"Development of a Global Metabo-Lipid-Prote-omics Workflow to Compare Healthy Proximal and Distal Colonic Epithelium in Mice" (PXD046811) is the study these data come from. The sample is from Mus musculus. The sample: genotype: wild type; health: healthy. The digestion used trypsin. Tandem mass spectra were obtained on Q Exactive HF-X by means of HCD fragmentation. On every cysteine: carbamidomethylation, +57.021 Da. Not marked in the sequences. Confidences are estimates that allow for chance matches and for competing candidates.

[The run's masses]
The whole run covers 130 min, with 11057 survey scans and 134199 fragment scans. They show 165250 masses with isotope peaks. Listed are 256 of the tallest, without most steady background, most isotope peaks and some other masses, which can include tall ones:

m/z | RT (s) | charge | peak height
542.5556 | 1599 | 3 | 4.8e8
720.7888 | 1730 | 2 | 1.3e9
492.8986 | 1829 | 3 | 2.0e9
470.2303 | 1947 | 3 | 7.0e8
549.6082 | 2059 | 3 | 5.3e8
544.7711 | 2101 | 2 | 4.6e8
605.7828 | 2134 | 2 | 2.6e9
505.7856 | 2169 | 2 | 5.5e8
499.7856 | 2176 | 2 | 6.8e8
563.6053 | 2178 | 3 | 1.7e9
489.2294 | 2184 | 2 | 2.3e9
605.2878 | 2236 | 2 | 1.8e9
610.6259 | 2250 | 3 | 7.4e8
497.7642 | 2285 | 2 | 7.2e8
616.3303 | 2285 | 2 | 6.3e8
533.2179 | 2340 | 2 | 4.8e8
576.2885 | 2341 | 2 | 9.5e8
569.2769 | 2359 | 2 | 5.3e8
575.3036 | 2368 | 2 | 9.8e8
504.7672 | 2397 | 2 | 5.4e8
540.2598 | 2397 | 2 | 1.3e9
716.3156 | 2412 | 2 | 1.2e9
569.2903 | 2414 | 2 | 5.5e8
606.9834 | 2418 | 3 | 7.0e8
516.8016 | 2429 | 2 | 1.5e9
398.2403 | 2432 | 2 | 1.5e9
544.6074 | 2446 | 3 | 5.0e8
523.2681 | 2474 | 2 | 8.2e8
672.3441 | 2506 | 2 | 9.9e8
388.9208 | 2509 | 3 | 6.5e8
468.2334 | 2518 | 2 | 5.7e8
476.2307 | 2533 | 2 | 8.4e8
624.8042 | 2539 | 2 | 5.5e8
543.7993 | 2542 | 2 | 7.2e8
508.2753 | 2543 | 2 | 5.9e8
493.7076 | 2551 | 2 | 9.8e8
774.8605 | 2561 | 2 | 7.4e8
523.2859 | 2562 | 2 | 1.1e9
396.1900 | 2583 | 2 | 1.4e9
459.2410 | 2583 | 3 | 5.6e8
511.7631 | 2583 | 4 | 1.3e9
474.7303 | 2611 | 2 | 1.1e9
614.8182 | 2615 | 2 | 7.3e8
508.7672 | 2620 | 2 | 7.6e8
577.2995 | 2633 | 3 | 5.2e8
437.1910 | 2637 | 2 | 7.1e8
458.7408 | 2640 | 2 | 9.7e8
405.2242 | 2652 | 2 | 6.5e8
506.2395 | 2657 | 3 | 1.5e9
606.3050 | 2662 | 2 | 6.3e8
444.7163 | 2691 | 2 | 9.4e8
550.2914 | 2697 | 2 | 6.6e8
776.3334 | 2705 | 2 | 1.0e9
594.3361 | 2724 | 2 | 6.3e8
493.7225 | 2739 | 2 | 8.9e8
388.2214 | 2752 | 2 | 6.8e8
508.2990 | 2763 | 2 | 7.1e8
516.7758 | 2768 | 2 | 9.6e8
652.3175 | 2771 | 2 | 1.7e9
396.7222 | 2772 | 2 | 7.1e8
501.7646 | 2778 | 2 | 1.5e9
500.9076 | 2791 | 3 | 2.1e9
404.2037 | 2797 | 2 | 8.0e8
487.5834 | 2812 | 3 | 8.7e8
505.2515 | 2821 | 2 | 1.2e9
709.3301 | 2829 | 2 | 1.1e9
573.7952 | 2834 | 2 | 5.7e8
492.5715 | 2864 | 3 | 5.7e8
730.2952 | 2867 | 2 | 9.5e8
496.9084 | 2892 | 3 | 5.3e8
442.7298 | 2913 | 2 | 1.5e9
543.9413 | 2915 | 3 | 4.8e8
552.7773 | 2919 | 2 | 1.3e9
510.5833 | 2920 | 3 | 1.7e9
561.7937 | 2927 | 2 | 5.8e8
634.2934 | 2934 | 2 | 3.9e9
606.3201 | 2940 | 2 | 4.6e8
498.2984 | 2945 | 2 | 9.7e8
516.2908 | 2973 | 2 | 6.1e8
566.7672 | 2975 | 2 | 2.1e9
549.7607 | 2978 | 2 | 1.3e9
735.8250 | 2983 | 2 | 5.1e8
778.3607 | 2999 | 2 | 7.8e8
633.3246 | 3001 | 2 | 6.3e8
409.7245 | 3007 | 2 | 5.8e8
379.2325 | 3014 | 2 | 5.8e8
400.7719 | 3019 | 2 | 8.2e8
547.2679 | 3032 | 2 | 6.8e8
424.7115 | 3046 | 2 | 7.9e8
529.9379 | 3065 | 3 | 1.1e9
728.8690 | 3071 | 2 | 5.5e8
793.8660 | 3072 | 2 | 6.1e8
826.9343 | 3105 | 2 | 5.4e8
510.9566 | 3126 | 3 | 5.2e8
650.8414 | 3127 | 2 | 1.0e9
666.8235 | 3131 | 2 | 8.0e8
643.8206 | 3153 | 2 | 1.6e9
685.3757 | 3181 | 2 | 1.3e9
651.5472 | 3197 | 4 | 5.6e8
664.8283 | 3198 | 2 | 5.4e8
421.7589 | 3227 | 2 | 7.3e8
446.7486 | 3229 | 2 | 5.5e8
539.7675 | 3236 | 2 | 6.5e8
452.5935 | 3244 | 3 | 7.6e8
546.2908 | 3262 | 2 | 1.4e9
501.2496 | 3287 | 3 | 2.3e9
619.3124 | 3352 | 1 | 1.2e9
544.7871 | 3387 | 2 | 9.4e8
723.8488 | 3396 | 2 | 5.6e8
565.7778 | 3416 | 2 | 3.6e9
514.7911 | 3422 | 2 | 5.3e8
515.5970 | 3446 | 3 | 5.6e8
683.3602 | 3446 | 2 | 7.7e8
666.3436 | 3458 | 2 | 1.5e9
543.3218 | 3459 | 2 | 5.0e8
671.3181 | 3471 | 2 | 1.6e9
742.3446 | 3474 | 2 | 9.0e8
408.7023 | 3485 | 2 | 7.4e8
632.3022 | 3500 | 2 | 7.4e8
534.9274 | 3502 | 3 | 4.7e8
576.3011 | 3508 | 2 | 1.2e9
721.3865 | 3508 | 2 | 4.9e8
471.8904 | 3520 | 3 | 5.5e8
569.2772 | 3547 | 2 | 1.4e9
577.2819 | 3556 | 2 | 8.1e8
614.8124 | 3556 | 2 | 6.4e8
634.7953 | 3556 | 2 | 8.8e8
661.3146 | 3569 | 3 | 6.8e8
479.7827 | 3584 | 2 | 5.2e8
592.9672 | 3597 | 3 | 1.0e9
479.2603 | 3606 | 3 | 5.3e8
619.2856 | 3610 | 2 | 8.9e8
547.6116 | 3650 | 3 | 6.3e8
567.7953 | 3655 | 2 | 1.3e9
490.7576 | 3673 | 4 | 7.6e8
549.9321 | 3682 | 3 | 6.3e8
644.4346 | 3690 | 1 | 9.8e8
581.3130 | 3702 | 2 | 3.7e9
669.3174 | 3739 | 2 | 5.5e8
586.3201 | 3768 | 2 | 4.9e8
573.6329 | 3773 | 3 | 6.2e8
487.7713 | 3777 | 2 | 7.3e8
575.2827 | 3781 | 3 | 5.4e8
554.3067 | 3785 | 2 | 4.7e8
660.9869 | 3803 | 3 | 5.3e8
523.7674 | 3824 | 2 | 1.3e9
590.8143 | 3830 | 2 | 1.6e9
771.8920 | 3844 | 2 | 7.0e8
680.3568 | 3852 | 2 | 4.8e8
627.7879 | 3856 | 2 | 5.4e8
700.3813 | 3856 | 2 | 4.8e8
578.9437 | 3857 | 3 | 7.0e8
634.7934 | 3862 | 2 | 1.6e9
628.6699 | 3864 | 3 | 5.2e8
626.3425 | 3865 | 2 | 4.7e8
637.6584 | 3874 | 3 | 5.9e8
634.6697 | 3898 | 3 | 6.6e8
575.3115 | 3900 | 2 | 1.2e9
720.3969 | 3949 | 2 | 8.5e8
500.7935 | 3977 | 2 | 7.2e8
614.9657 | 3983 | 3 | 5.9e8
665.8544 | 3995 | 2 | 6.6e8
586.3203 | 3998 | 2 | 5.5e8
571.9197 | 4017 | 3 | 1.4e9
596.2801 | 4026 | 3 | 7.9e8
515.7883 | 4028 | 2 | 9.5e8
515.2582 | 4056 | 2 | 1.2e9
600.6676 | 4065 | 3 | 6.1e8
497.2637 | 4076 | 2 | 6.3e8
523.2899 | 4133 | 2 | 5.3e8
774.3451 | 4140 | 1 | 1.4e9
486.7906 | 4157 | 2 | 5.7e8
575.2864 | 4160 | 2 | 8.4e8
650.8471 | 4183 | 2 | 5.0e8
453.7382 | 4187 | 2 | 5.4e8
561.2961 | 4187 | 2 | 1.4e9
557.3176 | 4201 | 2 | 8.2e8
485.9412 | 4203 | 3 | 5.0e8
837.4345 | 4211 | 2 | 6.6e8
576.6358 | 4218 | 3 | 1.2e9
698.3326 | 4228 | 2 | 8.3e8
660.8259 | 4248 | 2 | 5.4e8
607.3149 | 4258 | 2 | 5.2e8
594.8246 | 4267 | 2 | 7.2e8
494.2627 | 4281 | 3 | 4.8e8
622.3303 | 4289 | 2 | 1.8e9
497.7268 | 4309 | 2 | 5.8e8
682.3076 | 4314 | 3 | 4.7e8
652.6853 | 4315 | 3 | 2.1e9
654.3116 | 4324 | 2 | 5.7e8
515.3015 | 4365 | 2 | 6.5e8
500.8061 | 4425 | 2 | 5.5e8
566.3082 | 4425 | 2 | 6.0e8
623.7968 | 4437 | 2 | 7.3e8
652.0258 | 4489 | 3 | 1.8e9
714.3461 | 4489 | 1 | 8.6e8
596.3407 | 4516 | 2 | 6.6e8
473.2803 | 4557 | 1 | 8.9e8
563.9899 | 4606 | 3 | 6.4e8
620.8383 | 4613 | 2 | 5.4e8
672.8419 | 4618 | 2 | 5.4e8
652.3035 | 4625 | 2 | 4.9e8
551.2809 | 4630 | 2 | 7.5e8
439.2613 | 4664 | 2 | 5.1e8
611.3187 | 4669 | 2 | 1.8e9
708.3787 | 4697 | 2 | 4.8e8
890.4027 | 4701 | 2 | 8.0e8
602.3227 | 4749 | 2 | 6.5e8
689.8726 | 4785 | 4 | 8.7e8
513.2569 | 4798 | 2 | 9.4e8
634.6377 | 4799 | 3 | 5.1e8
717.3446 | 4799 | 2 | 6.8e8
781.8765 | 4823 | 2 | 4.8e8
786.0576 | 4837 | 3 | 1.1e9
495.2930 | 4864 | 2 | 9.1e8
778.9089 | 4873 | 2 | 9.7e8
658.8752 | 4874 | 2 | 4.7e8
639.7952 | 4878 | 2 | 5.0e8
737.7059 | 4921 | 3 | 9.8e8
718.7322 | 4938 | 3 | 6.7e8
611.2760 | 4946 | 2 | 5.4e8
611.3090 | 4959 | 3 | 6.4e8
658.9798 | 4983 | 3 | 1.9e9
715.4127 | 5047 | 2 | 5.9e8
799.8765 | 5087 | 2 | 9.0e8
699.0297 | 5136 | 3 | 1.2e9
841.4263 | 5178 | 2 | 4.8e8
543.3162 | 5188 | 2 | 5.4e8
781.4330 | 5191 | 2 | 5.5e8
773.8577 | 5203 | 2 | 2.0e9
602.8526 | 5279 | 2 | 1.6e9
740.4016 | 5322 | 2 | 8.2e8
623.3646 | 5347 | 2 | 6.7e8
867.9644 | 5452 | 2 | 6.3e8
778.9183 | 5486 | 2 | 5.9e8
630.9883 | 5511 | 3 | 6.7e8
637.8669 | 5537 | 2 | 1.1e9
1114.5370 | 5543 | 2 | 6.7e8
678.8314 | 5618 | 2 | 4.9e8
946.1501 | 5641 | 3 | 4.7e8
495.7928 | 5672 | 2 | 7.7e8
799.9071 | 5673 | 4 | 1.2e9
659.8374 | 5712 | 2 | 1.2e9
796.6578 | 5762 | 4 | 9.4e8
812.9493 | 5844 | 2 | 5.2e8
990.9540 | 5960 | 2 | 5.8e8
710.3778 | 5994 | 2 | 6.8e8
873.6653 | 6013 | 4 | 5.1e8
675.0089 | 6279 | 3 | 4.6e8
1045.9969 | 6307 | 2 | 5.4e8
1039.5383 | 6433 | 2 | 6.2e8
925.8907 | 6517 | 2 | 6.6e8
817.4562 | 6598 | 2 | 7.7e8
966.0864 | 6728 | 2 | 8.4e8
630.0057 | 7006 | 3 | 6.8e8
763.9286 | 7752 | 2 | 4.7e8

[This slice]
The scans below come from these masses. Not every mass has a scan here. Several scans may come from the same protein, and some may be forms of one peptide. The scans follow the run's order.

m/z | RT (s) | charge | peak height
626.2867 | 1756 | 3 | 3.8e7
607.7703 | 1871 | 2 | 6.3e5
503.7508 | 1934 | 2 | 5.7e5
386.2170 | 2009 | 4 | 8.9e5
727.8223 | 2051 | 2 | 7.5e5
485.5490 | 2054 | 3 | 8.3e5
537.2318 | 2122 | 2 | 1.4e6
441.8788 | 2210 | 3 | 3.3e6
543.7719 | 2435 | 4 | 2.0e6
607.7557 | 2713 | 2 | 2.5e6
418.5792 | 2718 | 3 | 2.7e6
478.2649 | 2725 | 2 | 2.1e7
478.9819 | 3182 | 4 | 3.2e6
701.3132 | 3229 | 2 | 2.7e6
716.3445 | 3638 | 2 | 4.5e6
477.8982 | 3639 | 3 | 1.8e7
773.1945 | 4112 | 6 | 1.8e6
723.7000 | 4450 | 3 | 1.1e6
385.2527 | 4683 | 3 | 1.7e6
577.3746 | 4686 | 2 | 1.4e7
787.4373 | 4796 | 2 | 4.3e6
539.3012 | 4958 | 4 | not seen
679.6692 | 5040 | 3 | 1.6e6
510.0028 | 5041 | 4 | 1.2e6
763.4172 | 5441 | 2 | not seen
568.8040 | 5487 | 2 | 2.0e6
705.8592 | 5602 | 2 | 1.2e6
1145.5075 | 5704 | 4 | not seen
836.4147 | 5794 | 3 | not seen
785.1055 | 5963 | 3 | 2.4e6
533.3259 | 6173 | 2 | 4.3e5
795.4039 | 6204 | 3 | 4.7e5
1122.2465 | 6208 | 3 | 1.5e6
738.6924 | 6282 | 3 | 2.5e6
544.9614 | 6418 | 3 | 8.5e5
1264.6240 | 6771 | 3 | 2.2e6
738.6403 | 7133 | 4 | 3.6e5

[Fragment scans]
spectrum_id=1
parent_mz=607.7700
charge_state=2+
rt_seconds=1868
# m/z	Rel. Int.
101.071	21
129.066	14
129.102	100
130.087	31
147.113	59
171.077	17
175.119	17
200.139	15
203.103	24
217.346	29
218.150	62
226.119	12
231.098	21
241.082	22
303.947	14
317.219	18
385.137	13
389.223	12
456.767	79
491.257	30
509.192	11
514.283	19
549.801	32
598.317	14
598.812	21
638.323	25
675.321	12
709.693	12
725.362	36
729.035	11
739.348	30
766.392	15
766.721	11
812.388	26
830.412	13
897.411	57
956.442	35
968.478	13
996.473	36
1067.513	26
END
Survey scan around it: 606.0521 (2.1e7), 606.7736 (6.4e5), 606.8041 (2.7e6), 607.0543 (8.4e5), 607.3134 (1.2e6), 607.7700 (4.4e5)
Likeliest peptide: EEGSSSFTQSR
Assignment confidence: 99%
Competing matches: -
Protein: Semaphorin-4G (Sema4g, Q9WUH7)
Fragment ions:
101.071: Q immonium
175.119: y1
231.098: a2
241.082: b2-18
385.137: b4-18
491.257: y4
638.323: y5
725.362: y6
812.388: y7
956.442: y9

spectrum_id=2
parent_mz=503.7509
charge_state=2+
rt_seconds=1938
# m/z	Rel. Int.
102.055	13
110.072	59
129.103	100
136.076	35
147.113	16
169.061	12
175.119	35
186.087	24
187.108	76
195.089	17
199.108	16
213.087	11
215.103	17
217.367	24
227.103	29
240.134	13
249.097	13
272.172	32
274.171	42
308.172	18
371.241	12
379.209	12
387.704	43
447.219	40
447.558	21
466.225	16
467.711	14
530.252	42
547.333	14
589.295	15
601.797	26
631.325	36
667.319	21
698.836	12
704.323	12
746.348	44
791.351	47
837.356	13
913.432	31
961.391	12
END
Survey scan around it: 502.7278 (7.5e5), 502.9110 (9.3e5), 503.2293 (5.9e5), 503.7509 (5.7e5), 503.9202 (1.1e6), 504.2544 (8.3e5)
Likeliest peptide: PEIHPEER
Assignment confidence: 70%
Competing matches: -
Protein: Cold shock domain-containing protein E1 (Csde1, Q91W50), if the peptide is right
Fragment ions:
102.055: E immonium
110.072: H immonium
175.119: y1
199.108: a2
227.103: b2
530.252: y4
667.319: y5

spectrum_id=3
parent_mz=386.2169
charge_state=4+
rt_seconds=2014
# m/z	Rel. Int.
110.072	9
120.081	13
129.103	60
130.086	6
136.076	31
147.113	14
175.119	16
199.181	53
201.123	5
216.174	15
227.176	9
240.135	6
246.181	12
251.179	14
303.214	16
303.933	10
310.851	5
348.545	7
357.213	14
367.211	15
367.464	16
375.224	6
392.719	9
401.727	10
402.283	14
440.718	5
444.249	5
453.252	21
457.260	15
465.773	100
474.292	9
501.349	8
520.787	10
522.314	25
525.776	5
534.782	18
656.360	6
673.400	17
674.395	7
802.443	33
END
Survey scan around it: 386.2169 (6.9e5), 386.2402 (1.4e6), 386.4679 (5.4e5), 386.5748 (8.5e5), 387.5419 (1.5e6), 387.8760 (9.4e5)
Likeliest peptide: HRKPVTEGYVEVK
Assignment confidence: 90%
Competing matches: -
Protein: Lysyl oxidase homolog 2 (Loxl2, P58022)
Fragment ions:
110.072: H immonium
129.103: y1-18
130.086: y1-17
136.076: Y immonium
147.113: y1
246.181: y2
357.213: y3-18
375.224: y3
444.249: b8-18(2+)
453.252: b8(2+)
474.292: y4
525.776: b9-18(2+)
534.782: b9(2+)
Looks chimeric with: LIKEGDVVKR (3+, m/z 386.24): y1 175.119, b2 227.176, y2 303.214, y3 402.283, y4 501.349, b6 656.360, y6 673.400, y7 802.443

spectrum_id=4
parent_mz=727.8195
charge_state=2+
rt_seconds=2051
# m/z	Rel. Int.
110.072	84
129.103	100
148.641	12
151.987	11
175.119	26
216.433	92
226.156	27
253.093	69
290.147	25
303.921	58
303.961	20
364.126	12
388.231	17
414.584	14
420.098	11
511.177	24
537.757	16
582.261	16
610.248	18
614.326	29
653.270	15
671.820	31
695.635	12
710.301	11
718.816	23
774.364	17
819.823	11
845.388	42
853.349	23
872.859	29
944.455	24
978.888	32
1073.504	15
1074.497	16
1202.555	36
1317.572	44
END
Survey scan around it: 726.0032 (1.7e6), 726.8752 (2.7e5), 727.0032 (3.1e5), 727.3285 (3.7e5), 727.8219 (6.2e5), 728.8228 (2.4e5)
Likeliest peptide: HDEEVACPEGGVR
Assignment confidence: 99%
Competing matches: -
Protein: Lysyl oxidase homolog 2 (Loxl2, P58022)
Fragment ions:
110.072: H immonium
175.119: y1
253.093: b2
364.126: b3-18
388.231: y4
511.177: b4
610.248: b5
614.326: y6
718.816: precursor-18(2+)
774.364: y7
845.388: y8
944.455: y9
1073.504: y10
1202.555: y11
1317.572: y12

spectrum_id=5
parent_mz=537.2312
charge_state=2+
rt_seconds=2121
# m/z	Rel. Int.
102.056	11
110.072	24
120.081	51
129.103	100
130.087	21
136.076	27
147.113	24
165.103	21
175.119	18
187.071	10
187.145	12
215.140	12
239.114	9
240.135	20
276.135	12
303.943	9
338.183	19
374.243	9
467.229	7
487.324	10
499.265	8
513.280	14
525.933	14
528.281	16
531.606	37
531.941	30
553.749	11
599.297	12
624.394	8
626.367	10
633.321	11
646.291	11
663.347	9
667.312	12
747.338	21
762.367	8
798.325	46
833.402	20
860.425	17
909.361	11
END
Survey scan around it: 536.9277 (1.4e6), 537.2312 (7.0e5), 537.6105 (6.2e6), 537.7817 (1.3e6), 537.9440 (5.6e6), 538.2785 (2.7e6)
Likeliest peptide: FQSEDEYR
Assignment confidence: 99%
Competing matches: -
Protein: Junction-mediating and -regulatory protein (Jmy, Q9QXM1)
Fragment ions:
102.056: E immonium
120.081: F immonium
136.076: Y immonium
175.119: y1
276.135: b2
338.183: y2
467.229: y3
798.325: y6
909.361: y7-17

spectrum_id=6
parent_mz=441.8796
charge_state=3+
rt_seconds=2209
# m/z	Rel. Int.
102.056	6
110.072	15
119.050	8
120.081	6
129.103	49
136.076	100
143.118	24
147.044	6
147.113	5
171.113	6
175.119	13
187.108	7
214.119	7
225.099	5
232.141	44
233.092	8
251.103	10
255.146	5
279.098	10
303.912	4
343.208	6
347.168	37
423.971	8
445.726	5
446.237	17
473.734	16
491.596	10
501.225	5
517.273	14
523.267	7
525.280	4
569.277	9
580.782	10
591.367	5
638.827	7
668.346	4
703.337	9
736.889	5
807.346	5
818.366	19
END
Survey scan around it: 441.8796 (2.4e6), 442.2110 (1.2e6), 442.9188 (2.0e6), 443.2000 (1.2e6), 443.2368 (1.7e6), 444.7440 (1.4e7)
Likeliest peptide: YDVKDGEAVDGR
Assignment confidence: 99%
Competing matches: -
Protein: Ras GTPase-activating-like protein IQGAP2 (Iqgap2, Q3UQ44)
Fragment ions:
102.056: E immonium
136.076: Y immonium
143.118: int. AV-28
171.113: int. AV
175.119: y1
232.141: y2
251.103: a2
279.098: b2
347.168: y3
446.237: y4
473.734: y9(2+)
517.273: y5
523.267: y10(2+)
580.782: y11(2+)
703.337: y7
807.346: b7
818.366: y8

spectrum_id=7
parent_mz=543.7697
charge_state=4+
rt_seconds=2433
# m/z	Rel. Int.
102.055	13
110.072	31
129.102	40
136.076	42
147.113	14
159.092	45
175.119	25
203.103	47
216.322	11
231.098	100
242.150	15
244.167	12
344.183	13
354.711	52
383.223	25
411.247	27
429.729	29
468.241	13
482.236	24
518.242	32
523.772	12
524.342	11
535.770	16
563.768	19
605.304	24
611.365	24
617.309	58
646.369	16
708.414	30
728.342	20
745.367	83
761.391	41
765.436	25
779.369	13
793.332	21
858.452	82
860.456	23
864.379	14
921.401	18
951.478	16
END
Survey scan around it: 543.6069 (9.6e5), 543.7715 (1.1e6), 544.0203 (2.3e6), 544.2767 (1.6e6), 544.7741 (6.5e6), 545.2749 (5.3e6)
Likeliest peptide: HKEPSGGGGGVYWVDSQQKR
Assignment confidence: 90%
Competing matches: -
Protein: Exosome complex component RRP40 (Exosc3, Q7TQK4)
Fragment ions:
102.055: E immonium
110.072: H immonium
136.076: Y immonium
159.092: W immonium
175.119: y1
482.236: b11(2+)
523.772: y8(2+)
563.768: b12(2+)
605.304: y9(2+)
646.369: y5
761.391: y6
860.456: y7

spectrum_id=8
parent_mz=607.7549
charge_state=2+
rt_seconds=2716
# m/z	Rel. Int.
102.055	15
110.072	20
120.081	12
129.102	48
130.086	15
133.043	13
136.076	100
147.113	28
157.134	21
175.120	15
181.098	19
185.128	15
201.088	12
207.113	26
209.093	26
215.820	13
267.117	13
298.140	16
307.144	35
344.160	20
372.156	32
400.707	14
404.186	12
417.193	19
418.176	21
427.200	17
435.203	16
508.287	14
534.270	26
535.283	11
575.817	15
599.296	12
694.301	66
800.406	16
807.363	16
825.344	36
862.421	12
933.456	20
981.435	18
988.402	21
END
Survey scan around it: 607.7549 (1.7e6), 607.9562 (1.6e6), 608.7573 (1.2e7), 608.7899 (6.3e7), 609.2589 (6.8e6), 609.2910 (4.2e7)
Likeliest peptide: EPYMCVQCK
Assignment confidence: 99%
Competing matches: -
Protein: Transcriptional repressor p66 alpha (Gatad2a, Q8CHY6)
Fragment ions:
102.055: a1
129.102: y1-18
130.086: y1-17
133.043: C(cam) immonium
136.076: Y immonium
147.113: y1
209.093: b2-18
307.144: y2
372.156: b3-18
417.193: y3-18
418.176: y3-17
435.203: y3
534.270: y4
694.301: y5
825.344: y6
988.402: y7

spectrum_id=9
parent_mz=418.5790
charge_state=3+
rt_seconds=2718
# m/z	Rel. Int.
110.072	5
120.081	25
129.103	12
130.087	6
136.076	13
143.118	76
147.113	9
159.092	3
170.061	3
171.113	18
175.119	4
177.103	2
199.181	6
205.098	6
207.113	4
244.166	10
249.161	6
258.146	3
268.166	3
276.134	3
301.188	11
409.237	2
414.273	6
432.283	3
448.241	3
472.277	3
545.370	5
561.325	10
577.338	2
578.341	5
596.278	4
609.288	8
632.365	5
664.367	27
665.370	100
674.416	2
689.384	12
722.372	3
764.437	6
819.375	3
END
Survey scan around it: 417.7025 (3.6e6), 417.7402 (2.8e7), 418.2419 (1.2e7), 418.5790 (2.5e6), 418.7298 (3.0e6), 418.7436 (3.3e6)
Likeliest peptide: KQSDHILTALK
Assignment confidence: 90%
Competing matches: -
Protein: Ras GTPase-activating-like protein IQGAP2 (Iqgap2, Q3UQ44)
Fragment ions:
110.072: H immonium
129.103: y1-18
130.087: y1-17
147.113: y1
414.273: y4-18
432.283: y4
545.370: y5
596.278: b5
Looks chimeric with: AVSYLGPK (2+, m/z 417.74): b2 171.113, y2 244.166, b3 258.146, y3 301.188, y5 577.338, y6 664.367

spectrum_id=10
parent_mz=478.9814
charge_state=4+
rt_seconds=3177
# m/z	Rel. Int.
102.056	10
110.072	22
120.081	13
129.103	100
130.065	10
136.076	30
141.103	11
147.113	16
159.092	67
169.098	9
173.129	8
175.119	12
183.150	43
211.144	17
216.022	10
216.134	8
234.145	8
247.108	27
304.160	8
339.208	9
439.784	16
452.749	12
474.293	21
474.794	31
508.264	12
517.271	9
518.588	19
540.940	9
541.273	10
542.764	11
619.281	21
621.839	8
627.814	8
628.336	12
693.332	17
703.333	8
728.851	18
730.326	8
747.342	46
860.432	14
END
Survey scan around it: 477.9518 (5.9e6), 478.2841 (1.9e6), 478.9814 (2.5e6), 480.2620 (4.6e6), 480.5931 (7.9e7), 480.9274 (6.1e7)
Likeliest peptide: EYSKEGWEYLKEHSK
Assignment confidence: 99%
Competing matches: -
Protein: MICOS complex subunit MIC13 (Micos13, Q8R404)
Fragment ions:
102.056: a1
110.072: H immonium
129.103: y1-18
136.076: Y immonium
147.113: y1
159.092: W immonium
216.134: y2-18
234.145: y2
452.749: y7(2+)
508.264: y8-18(2+)
517.271: y8(2+)
540.940: y13(3+)
541.273: y13(3+) isotope

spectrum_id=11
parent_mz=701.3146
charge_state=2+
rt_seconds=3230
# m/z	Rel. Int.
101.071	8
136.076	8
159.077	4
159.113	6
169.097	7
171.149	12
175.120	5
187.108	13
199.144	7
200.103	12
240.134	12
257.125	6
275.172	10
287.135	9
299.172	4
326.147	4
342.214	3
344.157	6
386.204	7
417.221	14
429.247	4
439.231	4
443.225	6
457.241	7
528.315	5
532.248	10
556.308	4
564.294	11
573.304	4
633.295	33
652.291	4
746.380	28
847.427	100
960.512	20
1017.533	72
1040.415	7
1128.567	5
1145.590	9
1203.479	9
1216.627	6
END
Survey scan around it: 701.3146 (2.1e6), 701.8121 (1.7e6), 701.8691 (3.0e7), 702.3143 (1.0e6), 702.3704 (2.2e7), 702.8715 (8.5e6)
Likeliest peptide: VVYGDTDSVMCR
Assignment confidence: 90%
Competing matches: -
Protein: DNA polymerase delta catalytic subunit (Pold1, P52431)
Fragment ions:
136.076: Y immonium
171.149: a2
175.120: y1
199.144: b2
652.291: y5
1040.415: y9
1203.479: y10

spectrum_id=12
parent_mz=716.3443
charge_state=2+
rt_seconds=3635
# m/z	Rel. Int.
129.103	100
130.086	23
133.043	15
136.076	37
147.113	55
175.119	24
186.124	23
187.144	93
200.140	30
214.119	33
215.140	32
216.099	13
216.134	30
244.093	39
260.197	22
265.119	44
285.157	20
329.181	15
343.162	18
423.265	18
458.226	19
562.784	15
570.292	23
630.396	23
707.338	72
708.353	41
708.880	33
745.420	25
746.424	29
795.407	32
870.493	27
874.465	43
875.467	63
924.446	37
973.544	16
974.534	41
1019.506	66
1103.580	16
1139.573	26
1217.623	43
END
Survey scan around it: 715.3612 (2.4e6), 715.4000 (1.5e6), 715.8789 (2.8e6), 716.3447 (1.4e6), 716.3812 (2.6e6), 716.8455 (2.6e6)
Likeliest peptide: EYSKEGWEYLK
Assignment confidence: 99%
Competing matches: -
Protein: MICOS complex subunit MIC13 (Micos13, Q8R404)
Fragment ions:
129.103: y1-18
130.086: y1-17
136.076: Y immonium
147.113: y1
260.197: y2
265.119: a2
423.265: y3
570.292: y9(2+)
707.338: precursor-18(2+)
795.407: y6
924.446: y7
1139.573: y9

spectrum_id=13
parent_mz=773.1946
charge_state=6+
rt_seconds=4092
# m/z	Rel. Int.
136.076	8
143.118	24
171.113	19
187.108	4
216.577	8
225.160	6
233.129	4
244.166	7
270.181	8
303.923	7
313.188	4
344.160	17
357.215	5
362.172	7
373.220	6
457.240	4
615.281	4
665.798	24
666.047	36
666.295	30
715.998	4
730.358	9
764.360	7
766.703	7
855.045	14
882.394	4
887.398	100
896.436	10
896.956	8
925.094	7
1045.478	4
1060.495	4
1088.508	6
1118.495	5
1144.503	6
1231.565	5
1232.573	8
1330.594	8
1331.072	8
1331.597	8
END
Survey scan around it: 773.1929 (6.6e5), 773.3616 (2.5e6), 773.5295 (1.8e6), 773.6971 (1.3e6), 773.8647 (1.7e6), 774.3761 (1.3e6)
Likeliest peptide: not identified

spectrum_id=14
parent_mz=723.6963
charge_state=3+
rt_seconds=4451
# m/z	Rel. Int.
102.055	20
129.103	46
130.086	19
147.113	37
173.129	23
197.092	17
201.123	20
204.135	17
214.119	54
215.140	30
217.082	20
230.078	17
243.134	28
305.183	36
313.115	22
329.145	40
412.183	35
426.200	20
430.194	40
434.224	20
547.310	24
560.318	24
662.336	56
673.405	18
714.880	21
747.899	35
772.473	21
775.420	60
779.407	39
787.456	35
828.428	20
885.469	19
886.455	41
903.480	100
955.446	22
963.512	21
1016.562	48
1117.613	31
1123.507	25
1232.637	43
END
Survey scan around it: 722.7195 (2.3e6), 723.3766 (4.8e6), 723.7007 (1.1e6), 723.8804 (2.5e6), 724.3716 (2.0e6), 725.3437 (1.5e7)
Likeliest peptide: SLDDLRDYCQPHAPGALLK
Assignment confidence: 60%
Competing matches: -
Protein: L-fucose kinase (Fcsk, Q7TMC8), if the peptide is right
Fragment ions:
129.103: y1-18
130.086: y1-17
147.113: y1
173.129: a2
201.123: b2
955.446: b17(2+)
Looks chimeric with: VNDTIQIDLETGK (2+, m/z 723.38): y2 204.135, b2 214.119, y3 305.183, b3 329.145, b4 430.194, y4 434.224, y5 547.310, y6 662.336, y7 775.420, y8 903.480, y9 1016.562, y10 1117.613, y11 1232.637

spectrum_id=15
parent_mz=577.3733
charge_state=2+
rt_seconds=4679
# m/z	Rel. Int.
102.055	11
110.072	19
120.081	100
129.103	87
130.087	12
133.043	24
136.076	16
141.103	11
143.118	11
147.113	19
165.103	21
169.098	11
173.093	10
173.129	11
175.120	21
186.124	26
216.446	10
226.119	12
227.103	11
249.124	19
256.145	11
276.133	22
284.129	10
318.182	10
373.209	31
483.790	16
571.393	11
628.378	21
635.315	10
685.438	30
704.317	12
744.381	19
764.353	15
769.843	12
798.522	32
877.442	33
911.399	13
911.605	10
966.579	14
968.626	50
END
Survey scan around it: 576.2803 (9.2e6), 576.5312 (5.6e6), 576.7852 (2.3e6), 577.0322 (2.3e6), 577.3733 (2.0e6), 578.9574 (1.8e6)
Likeliest peptide: GKGLLNAIVIR
Assignment confidence: 99%
Competing matches: -
Protein: Ornithine aminotransferase, mitochondrial (Oat, P29758)
Fragment ions:
169.098: b2-17
175.120: y1
186.124: b2
226.119: b3-17
571.393: y5
685.438: y6
798.522: y7
911.605: y8
968.626: y9

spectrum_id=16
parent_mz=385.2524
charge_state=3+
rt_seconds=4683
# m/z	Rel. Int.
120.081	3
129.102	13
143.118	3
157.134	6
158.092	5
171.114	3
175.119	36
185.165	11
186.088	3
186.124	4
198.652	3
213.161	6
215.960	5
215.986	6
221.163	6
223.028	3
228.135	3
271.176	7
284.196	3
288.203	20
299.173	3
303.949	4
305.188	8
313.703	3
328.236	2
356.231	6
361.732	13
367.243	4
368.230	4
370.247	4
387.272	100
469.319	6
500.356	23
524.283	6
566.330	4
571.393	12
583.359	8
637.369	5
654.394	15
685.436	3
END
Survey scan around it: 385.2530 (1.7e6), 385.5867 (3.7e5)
The same neutral mass as scan 15, in a different charge state and at about the same time. Recurring here: that scan's b2, y1, y5 and y6.
Likeliest peptide: GKGLLNAIVIR
Assignment confidence: 98%
Competing matches: -
Protein: Ornithine aminotransferase, mitochondrial (Oat, P29758)
Fragment ions:
143.118: int. GL-28
158.092: y1-17
171.114: int. GL
175.119: y1
185.165: int. IV-28
186.088: int. NA
186.124: b2
213.161: int. IV
228.135: int. LN
271.176: y2-17
284.196: int. GLL
288.203: y2
299.173: int. LNA
328.236: a4
356.231: b4
370.247: y3-17
387.272: y3
469.319: b5
500.356: y4
566.330: b6-17
571.393: y5
583.359: b6
637.369: b7-17
654.394: b7
685.436: y6

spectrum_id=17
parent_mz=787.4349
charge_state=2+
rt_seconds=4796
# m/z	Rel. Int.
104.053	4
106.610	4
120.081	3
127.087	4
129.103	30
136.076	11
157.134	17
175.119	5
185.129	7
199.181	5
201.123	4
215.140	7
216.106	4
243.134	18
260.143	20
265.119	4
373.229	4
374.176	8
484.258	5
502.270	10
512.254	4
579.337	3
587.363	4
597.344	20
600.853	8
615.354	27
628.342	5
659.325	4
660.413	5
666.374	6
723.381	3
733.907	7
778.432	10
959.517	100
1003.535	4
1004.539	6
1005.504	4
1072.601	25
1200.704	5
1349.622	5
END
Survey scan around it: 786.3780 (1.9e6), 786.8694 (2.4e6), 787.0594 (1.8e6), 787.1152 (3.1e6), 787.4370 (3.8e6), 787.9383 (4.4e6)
Likeliest peptide: ELMKLPSDVVTSVR
Assignment confidence: 90%
Competing matches: -
Protein: Ornithine aminotransferase, mitochondrial (Oat, P29758)
Fragment ions:
104.053: M immonium
175.119: y1
201.123: int. VT
215.140: a2
243.134: b2
260.143: int. MK
373.229: int. LMK
374.176: b3
484.258: b4-18
502.270: b4
587.363: a5
597.344: b5-18
600.853: y11(2+)
615.354: b5
666.374: y12(2+)
778.432: precursor-18(2+)
959.517: y9
1072.601: y10
1200.704: y11

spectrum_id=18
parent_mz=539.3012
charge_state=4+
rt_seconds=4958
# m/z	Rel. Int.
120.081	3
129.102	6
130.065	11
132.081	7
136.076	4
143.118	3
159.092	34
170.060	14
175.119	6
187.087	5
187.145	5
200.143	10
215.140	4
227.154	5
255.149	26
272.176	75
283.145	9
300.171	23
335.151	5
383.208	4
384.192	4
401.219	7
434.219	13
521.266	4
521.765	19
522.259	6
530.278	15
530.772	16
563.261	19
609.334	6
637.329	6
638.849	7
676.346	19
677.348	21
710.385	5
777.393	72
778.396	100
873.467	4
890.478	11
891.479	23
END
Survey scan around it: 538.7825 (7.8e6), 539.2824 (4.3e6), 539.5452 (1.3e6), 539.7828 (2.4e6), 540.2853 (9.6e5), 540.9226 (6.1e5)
Likeliest peptide: LHDKGVLLGIDDLQTNKFK
Assignment confidence: 45%
Competing matches: -
Protein: a variant or close relative of Ras GTPase-activating-like protein IQGAP2 (Iqgap2, Q3UQ44), if the peptide is right
Fragment ions:
120.081: F immonium
129.102: y1-18
255.149: b7(3+)
638.849: b12(2+)
Looks chimeric with: WLTLEVCR (2+, m/z 538.78): y1 175.119, b2 300.171, y2 335.151, b3 401.219, y3 434.219, y4 563.261, y5 676.346, y6 777.393, y7 890.478

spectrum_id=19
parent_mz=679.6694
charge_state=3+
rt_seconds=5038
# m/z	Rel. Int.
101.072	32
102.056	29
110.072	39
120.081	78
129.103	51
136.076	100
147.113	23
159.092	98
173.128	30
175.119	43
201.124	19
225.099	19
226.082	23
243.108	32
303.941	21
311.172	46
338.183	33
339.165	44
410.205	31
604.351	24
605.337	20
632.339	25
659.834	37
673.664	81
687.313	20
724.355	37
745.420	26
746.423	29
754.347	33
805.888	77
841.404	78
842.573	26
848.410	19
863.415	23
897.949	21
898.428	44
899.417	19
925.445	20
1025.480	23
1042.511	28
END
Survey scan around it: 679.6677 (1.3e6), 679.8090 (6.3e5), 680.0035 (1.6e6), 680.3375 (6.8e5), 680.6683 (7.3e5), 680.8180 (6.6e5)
Likeliest peptide: QNIAYEYLCHLEEAKR
Assignment confidence: 99%
Competing matches: -
Protein: Ras GTPase-activating-like protein IQGAP2 (Iqgap2, Q3UQ44)
Fragment ions:
101.072: a1
102.056: E immonium
110.072: H immonium
136.076: Y immonium
175.119: y1
225.099: b2-18
226.082: b2-17
243.108: b2
338.183: b3-18
339.165: b3-17
410.205: b4-17
632.339: y5
659.834: y10(2+)
673.664: precursor-18(3+)
724.355: y11(2+)
745.420: y6
805.888: y12(2+)
841.404: y13(2+)
897.949: y14(2+)
1025.480: y8-17
1042.511: y8

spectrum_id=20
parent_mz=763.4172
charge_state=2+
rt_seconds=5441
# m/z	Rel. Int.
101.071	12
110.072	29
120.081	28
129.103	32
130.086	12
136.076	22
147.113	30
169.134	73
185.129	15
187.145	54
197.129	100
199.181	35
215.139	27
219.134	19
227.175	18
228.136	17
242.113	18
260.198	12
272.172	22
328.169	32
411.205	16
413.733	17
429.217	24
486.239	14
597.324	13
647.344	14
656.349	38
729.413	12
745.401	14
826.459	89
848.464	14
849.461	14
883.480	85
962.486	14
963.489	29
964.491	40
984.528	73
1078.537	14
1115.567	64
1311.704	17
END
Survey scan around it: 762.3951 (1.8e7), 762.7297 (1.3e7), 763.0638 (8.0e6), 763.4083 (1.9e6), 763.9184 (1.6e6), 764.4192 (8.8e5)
Likeliest peptide: no reliable match

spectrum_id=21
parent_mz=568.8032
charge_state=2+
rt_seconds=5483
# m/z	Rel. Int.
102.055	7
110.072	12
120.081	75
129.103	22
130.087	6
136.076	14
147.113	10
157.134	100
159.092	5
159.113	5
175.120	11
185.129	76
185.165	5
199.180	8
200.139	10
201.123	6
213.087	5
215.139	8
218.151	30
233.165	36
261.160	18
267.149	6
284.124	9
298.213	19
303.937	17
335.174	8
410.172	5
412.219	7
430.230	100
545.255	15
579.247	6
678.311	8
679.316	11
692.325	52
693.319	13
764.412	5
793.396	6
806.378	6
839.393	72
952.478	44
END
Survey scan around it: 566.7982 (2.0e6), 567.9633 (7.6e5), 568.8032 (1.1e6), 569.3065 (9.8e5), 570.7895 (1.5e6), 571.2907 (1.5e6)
Likeliest peptide: AIIFFDPDAK
Assignment confidence: 99%
Competing matches: -
Protein: Hepatocyte nuclear factor 4-alpha (Hnf4a, P49698)
Fragment ions:
120.081: F immonium
129.103: y1-18
130.087: y1-17
147.113: y1
157.134: a2
185.129: b2
200.139: y2-18
201.123: y2-17
213.087: int. DP
218.151: y2
233.165: int. IF-28
261.160: int. IF
284.124: int. PDA
298.213: b3
410.172: int. FFD
412.219: y4-18
430.230: y4
545.255: y5
692.325: y6
839.393: y7
952.478: y8

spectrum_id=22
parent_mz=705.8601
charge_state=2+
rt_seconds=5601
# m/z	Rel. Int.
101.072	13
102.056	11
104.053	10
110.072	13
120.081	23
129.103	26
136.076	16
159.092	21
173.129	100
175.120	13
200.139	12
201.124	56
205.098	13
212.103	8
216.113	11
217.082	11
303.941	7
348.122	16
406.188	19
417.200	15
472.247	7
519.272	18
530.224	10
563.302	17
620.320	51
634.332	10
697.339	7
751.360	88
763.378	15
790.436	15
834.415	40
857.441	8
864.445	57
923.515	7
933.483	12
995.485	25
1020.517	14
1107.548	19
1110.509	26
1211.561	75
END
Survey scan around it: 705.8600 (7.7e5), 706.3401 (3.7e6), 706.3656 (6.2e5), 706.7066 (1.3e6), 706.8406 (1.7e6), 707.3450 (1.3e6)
Likeliest peptide: FGVSSVAEAMSLGR
Assignment confidence: 99%
Competing matches: -
Protein: DNA polymerase delta catalytic subunit (Pold1, P52431)
Fragment ions:
102.056: E immonium
104.053: M immonium
120.081: F immonium
175.120: y1
205.098: b2
563.302: y5
634.332: y6
697.339: precursor-17(2+)
763.378: y7
834.415: y8
933.483: y9
1020.517: y10
1107.548: y11
Looks chimeric with: TVTDMLMTICAR (2+, m/z 706.34): b2 201.124, y3 406.188, b4 417.200, y4 519.272, y5 620.320, y6 751.360, y7 864.445, y8 995.485, y9 1110.509, y10 1211.561

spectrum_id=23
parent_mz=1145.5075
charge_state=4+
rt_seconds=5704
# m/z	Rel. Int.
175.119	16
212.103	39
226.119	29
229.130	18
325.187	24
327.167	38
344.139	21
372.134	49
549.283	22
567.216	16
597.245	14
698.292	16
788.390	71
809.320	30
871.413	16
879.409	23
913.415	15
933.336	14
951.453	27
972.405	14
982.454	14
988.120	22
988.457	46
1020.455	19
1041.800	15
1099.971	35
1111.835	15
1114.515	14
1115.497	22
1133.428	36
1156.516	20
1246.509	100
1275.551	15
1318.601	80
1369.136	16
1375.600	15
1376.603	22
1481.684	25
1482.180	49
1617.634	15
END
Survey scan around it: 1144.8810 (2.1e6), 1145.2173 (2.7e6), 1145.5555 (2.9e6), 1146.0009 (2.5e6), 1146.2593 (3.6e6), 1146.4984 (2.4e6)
Likeliest peptide: MPFCEHMAELPNCPQTPNLICGTDGLTYENECHLCLTR
Assignment confidence: 90%
Competing matches: -
Protein: Serine protease inhibitor Kazal-type 4 (Spink4, O35679)
Fragment ions:
175.119: y1
212.103: int. PN
226.119: int. PQ
325.187: int. LPN
327.167: int. PQT
372.134: int. PNC
549.283: y4
567.216: b9(2+)
597.245: int. PNCPQ
698.292: int. PNCPQT
809.320: b13(2+)
879.409: y22(3+)
933.336: b7
972.405: b16(2+)
988.120: y25(3+)
988.457: y25(3+) isotope
1099.971: y18(2+)
1111.835: y28(3+)
1133.428: b9
1156.516: y19(2+)
1246.509: b10
1318.601: y22(2+)
1369.136: y23(2+)
1481.684: y25(2+)
1482.180: y25(2+) isotope
1617.634: b13

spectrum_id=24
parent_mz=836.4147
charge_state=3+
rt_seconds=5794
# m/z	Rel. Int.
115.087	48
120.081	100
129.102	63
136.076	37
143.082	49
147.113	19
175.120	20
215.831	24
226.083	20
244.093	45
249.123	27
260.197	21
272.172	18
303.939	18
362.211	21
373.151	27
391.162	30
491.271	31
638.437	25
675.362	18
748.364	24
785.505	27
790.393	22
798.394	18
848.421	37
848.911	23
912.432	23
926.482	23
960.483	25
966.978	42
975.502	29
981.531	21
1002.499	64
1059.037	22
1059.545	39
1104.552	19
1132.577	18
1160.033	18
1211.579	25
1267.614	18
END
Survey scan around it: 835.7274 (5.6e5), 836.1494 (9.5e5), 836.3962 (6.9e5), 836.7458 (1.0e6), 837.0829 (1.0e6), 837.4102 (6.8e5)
Likeliest peptide: ENFLAGRPPELGQGDMDVASYLK
Assignment confidence: 90%
Competing matches: -
Protein: L-fucose kinase (Fcsk, Q7TMC8)
Fragment ions:
120.081: F immonium
129.102: y1-18
136.076: Y immonium
147.113: y1
226.083: b2-18
244.093: b2
260.197: y2
373.151: b3-18
391.162: b3
966.978: y18(2+)
1002.499: y19(2+)
1059.037: y20(2+)
1059.545: y20(2+) isotope
1132.577: y21(2+)

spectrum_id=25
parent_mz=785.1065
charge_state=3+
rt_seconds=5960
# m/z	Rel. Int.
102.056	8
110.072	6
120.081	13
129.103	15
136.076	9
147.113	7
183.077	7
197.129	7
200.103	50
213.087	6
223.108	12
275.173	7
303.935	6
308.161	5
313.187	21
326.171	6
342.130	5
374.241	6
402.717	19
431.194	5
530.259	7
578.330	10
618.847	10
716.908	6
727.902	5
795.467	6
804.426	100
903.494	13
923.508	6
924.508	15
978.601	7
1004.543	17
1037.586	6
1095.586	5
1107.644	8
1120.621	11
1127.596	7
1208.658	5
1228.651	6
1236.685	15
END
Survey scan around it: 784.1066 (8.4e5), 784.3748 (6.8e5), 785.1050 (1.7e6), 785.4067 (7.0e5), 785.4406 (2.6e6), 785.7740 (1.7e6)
Likeliest peptide: AQLPLKVEVEEITVPEGFVQK
Assignment confidence: 99%
Competing matches: -
Protein: L-fucose kinase (Fcsk, Q7TMC8)
Fragment ions:
102.056: E immonium
120.081: F immonium
129.103: y1-18
147.113: y1
183.077: b2-17
197.129: int. VP
200.103: b2
275.173: y2
308.161: int. VPE-18
313.187: b3
326.171: int. VPE
374.241: y3
402.717: y7(2+)
431.194: int. PEGF
530.259: int. PEGFV
578.330: y5
618.847: b11(2+)
716.908: b13-18(2+)
804.426: y7
903.494: y8
978.601: b9
1004.543: y9
1095.586: b20-17(2+)
1107.644: b10
1228.651: y11-18
1236.685: b11

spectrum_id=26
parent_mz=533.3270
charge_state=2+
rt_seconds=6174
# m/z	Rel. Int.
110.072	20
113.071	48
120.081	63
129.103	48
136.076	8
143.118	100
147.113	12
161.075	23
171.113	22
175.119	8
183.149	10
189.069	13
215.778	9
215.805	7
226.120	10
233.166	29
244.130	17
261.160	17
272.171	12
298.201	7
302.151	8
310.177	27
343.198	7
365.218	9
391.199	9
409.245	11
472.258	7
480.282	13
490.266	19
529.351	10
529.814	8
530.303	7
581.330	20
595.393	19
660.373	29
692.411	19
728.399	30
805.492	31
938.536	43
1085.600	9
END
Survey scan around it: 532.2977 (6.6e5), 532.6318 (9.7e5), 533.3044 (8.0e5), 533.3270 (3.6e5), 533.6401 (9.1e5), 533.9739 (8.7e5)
Likeliest peptide: LFLYQILR
Assignment confidence: 99%
Competing matches: -
Protein: Cyclin-dependent kinase 17 (Cdk17, Q8K0D0)
Fragment ions:
120.081: F immonium
136.076: Y immonium
175.119: y1
233.166: a2
261.160: b2
529.351: y4
692.411: y5
805.492: y6

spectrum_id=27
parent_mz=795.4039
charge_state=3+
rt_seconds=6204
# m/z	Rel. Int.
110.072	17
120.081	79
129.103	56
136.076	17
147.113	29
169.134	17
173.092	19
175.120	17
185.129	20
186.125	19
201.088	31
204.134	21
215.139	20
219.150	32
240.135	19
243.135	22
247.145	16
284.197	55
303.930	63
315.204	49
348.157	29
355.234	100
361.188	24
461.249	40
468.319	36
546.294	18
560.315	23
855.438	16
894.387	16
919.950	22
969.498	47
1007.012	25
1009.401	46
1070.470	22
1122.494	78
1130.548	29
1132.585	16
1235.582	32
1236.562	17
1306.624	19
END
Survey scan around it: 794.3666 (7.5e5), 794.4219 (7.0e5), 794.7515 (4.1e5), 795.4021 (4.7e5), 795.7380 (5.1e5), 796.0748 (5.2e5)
Likeliest peptide: EAFVVEEWVKETHADLWPAK
Assignment confidence: 90%
Competing matches: -
Protein: Coatomer subunit beta' (Copb2, O55029)
Fragment ions:
110.072: H immonium
120.081: F immonium
129.103: y1-18
147.113: y1
173.092: a2
201.088: b2
315.204: y3
348.157: b3
546.294: b5
855.438: y14(2+)
969.498: y16(2+)
Looks chimeric with: GIIAILDDACMNVGK (2+, m/z 795.41): y2 204.134, b3 284.197, b4 355.234, b5 468.319, y8 894.387, y10 1122.494, y11 1235.582, y12 1306.624

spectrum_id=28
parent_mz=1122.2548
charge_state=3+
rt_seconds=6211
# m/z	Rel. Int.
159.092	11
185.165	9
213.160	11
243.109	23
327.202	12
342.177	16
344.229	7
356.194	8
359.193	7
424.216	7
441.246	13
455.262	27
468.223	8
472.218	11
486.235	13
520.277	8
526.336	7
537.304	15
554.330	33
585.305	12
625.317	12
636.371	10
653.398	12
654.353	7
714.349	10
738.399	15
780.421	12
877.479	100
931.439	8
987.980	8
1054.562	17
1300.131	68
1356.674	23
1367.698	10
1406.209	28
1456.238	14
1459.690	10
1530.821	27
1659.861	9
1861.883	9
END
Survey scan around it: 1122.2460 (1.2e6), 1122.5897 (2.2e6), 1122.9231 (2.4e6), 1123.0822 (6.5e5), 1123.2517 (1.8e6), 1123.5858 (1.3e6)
Likeliest peptide: VLNQVVLPGEELVLPDHEDVDGLGGAGEQPLR
Assignment confidence: 90%
Competing matches: -
Protein: Exosome complex component RRP40 (Exosc3, Q7TQK4)
Fragment ions:
185.165: a2
213.160: b2
243.109: int. NQ
327.202: b3
342.177: int. NQV
356.194: int. LNQ
441.246: int. NQVV
455.262: b4
526.336: a5
537.304: b5-17
554.330: b5
585.305: y12(2+)
625.317: int. PGEELV
636.371: b6-17
653.398: b6
931.439: y18(2+)
987.980: y19(2+)
1054.562: y11
1300.131: y25(2+)
1356.674: y26(2+)
1406.209: y27(2+)
1861.883: y18
Looks chimeric with: EIWGVEPSDLQIPPPNLPKD (2+, m/z 1122.58): y3 359.193, b4 486.235, b6 714.349, y7 780.421, y8 877.479, y14 1530.821, y15 1659.861

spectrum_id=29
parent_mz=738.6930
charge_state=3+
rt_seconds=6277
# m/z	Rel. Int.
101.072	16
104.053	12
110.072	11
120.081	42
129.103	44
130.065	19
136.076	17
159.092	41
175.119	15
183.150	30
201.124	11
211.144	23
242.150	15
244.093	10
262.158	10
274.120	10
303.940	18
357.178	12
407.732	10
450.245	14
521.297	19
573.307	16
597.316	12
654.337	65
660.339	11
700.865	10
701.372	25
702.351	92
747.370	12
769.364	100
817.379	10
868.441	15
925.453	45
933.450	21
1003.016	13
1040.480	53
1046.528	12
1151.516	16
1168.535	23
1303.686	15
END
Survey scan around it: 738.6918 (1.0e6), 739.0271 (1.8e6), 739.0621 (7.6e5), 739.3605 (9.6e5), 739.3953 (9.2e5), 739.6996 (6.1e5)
Likeliest peptide: MKEALSSWLQDGVDGFQFR
Assignment confidence: 98%
Competing matches: -
Protein: Amino acid transporter heavy chain SLC3A2 (Slc3a2, P10852)
Fragment ions:
101.072: Q immonium
104.053: M immonium
120.081: F immonium
159.092: W immonium
175.119: y1
201.124: int. LS
242.150: int. LQ
244.093: int. QD
274.120: int. SW
357.178: int. LQD
450.245: y3
573.307: b5
597.316: y4
654.337: y5
660.339: b6
747.370: b7
769.364: y6
925.453: y8
933.450: b8
1040.480: y9
1046.528: b9
1151.516: y10-17
1168.535: y10

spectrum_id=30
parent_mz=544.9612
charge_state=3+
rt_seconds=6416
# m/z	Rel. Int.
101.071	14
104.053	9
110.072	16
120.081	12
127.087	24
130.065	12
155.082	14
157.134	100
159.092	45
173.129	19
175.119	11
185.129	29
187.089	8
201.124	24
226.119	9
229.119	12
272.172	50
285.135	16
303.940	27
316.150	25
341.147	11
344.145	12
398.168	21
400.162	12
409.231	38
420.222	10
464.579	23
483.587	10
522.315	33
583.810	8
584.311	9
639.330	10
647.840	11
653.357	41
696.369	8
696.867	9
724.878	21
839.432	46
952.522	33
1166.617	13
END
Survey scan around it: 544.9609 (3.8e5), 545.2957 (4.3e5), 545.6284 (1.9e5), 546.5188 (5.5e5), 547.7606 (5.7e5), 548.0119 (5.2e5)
Likeliest peptide: ALGPQDVLWMLHPR
Assignment confidence: 99%
Competing matches: -
Protein: L-fucose kinase (Fcsk, Q7TMC8)
Fragment ions:
101.071: Q immonium
104.053: M immonium
110.072: H immonium
127.087: int. GP-28
155.082: int. GP
157.134: a2
159.092: W immonium
175.119: y1
185.129: b2
226.119: int. PQ
272.172: y2
341.147: int. PQD
398.168: int. GPQD
409.231: y3
420.222: y6(2+)
464.579: y11(3+)
483.587: y12(3+)
522.315: y4
583.810: y9(2+)
584.311: y9(2+) isotope
639.330: y10-17(2+)
647.840: y10(2+)
653.357: y5
696.369: y11(2+)
696.867: y11(2+) isotope
724.878: y12(2+)
839.432: y6
952.522: y7
1166.617: y9

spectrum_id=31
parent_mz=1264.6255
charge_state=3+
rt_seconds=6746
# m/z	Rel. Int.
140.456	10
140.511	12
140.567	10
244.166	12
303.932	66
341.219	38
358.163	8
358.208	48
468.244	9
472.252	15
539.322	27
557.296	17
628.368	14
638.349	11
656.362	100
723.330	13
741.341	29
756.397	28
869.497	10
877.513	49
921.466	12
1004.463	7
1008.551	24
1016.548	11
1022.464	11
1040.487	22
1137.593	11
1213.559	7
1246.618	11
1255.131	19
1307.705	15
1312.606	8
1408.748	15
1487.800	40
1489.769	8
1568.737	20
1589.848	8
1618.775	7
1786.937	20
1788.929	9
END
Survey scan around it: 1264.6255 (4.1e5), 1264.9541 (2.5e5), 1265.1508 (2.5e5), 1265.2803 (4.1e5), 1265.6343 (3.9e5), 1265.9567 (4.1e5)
Likeliest peptide: KAEEVVPPAMYQFSQYVCQQTGLEMPQLPTPPK
Assignment confidence: 90%
Competing matches: -
Protein: MICOS complex subunit MIC13 (Micos13, Q8R404)
Fragment ions:
244.166: y2
341.219: y3
358.163: int. EEV
539.322: y5
557.296: b5
628.368: a6
638.349: b6-18
656.362: b6
877.513: y8
1008.551: y9
1137.593: y10
1307.705: y12
1408.748: y13
1568.737: y27(2+)
1618.775: b28-17(2+)

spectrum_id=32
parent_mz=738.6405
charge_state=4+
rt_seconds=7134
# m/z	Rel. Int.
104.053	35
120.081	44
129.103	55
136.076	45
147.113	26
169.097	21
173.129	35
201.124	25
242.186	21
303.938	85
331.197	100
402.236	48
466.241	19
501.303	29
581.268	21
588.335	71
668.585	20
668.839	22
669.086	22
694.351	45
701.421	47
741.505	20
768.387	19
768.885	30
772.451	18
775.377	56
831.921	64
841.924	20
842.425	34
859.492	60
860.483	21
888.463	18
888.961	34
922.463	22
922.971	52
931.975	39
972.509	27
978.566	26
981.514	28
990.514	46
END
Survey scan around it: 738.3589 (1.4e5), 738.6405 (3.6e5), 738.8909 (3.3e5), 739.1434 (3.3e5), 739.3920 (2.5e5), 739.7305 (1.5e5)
Likeliest peptide: IKFPNFRDSWNSGIISVMSALSVAPSK
Assignment confidence: 99%
Competing matches: -
Protein: MICOS complex subunit MIC13 (Micos13, Q8R404)
Fragment ions:
104.053: M immonium
120.081: F immonium
129.103: y1-18
147.113: y1
169.097: int. AP
173.129: int. IS-28
201.124: int. IS
242.186: b2
331.197: y3
402.236: y4
501.303: y5
588.335: y6
694.351: b11-18(2+)
701.421: y7
772.451: y8
775.377: b13(2+)
831.921: b14(2+)
859.492: y9
888.463: b15(2+)
888.961: b15(2+) isotope
922.971: b16-18(2+)
931.975: b16(2+)
972.509: y10-18
981.514: b17(2+)
990.514: y10

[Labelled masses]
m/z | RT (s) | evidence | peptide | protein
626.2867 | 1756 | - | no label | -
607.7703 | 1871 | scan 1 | EEGSSSFTQSR | Sema4g
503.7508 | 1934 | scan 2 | PEIHPEER (uncertain) | Csde1, if the peptide is right
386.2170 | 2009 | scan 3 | HRKPVTEGYVEVK | Loxl2
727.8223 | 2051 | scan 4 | HDEEVACPEGGVR | Loxl2
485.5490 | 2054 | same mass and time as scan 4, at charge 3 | HDEEVACPEGGVR | Loxl2
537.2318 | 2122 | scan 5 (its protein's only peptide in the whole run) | FQSEDEYR | Jmy (rests on one peptide)
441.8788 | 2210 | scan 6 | YDVKDGEAVDGR | Iqgap2
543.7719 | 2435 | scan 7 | HKEPSGGGGGVYWVDSQQKR | Exosc3
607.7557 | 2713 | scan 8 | EPYMCVQCK | Gatad2a
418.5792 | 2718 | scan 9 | KQSDHILTALK | Iqgap2
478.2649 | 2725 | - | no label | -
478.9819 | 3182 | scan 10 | EYSKEGWEYLKEHSK | Micos13
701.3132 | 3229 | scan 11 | VVYGDTDSVMCR | Pold1
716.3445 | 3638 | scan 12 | EYSKEGWEYLK | Micos13
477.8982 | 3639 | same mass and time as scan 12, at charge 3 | EYSKEGWEYLK | Micos13
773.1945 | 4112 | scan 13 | no label | -
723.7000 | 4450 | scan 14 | SLDDLRDYCQPHAPGALLK (uncertain) | Fcsk, if the peptide is right
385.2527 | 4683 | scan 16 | GKGLLNAIVIR | Oat
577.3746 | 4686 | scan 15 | GKGLLNAIVIR | Oat
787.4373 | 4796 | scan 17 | ELMKLPSDVVTSVR | Oat
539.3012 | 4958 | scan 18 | LHDKGVLLGIDDLQTNKFK (only a guess) | a variant or close relative of Iqgap2, if the peptide is right
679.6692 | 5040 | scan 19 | QNIAYEYLCHLEEAKR | Iqgap2
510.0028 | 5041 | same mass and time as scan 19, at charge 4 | QNIAYEYLCHLEEAKR | Iqgap2
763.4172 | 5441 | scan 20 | no label | -
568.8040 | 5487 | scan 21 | AIIFFDPDAK | Hnf4a
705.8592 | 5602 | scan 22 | FGVSSVAEAMSLGR | Pold1
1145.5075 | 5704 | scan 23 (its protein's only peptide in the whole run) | MPFCEHMAELPNCPQTPNLICGTDGLTYENECHLCLTR | Spink4 (rests on one peptide)
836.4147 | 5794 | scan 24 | ENFLAGRPPELGQGDMDVASYLK | Fcsk
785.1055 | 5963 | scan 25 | AQLPLKVEVEEITVPEGFVQK | Fcsk
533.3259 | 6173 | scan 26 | LFLYQILR | Cdk17
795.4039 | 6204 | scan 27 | EAFVVEEWVKETHADLWPAK | Copb2
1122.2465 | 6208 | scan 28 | VLNQVVLPGEELVLPDHEDVDGLGGAGEQPLR | Exosc3
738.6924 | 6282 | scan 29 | MKEALSSWLQDGVDGFQFR | Slc3a2
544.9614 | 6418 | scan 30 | ALGPQDVLWMLHPR | Fcsk
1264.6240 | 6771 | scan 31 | KAEEVVPPAMYQFSQYVCQQTGLEMPQLPTPPK | Micos13
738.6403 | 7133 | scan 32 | IKFPNFRDSWNSGIISVMSALSVAPSK | Micos13

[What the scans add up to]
- Scans 3 and 4: 2 peptides of Lysyl oxidase homolog 2 (Loxl2, P58022). These scans cover residues 200-212 and 526-538 of its 776 residues.
- Scans 6, 9 and 19: 3 peptides of Ras GTPase-activating-like protein IQGAP2 (Iqgap2, Q3UQ44). These scans cover residues 34-49, 552-562 and 1286-1297 of its 1575 residues. Scan 18 may belong here too.
- Scans 7 and 28: 2 peptides of Exosome complex component RRP40 (Exosc3, Q7TQK4). These scans cover residues 23-54 and 88-107 of its 274 residues.
- Scans 10, 12, 31 and 32: 4 peptides of MICOS complex subunit MIC13 (Micos13, Q8R404). These scans cover residues 43-102 and 105-119 of its 119 residues.
- Scans 11 and 22: 2 peptides of DNA polymerase delta catalytic subunit (Pold1, P52431). These scans cover residues 749-774 of its 1105 residues.
- Scans 15, 16 and 17: 2 peptides of Ornithine aminotransferase, mitochondrial (Oat, P29758). These scans cover residues 359-383 of its 439 residues.
- Scans 24, 25 and 30: 3 peptides of L-fucose kinase (Fcsk, Q7TMC8). These scans cover residues 279-301, 499-512 and 902-922 of its 1090 residues. Scan 14 may belong here too.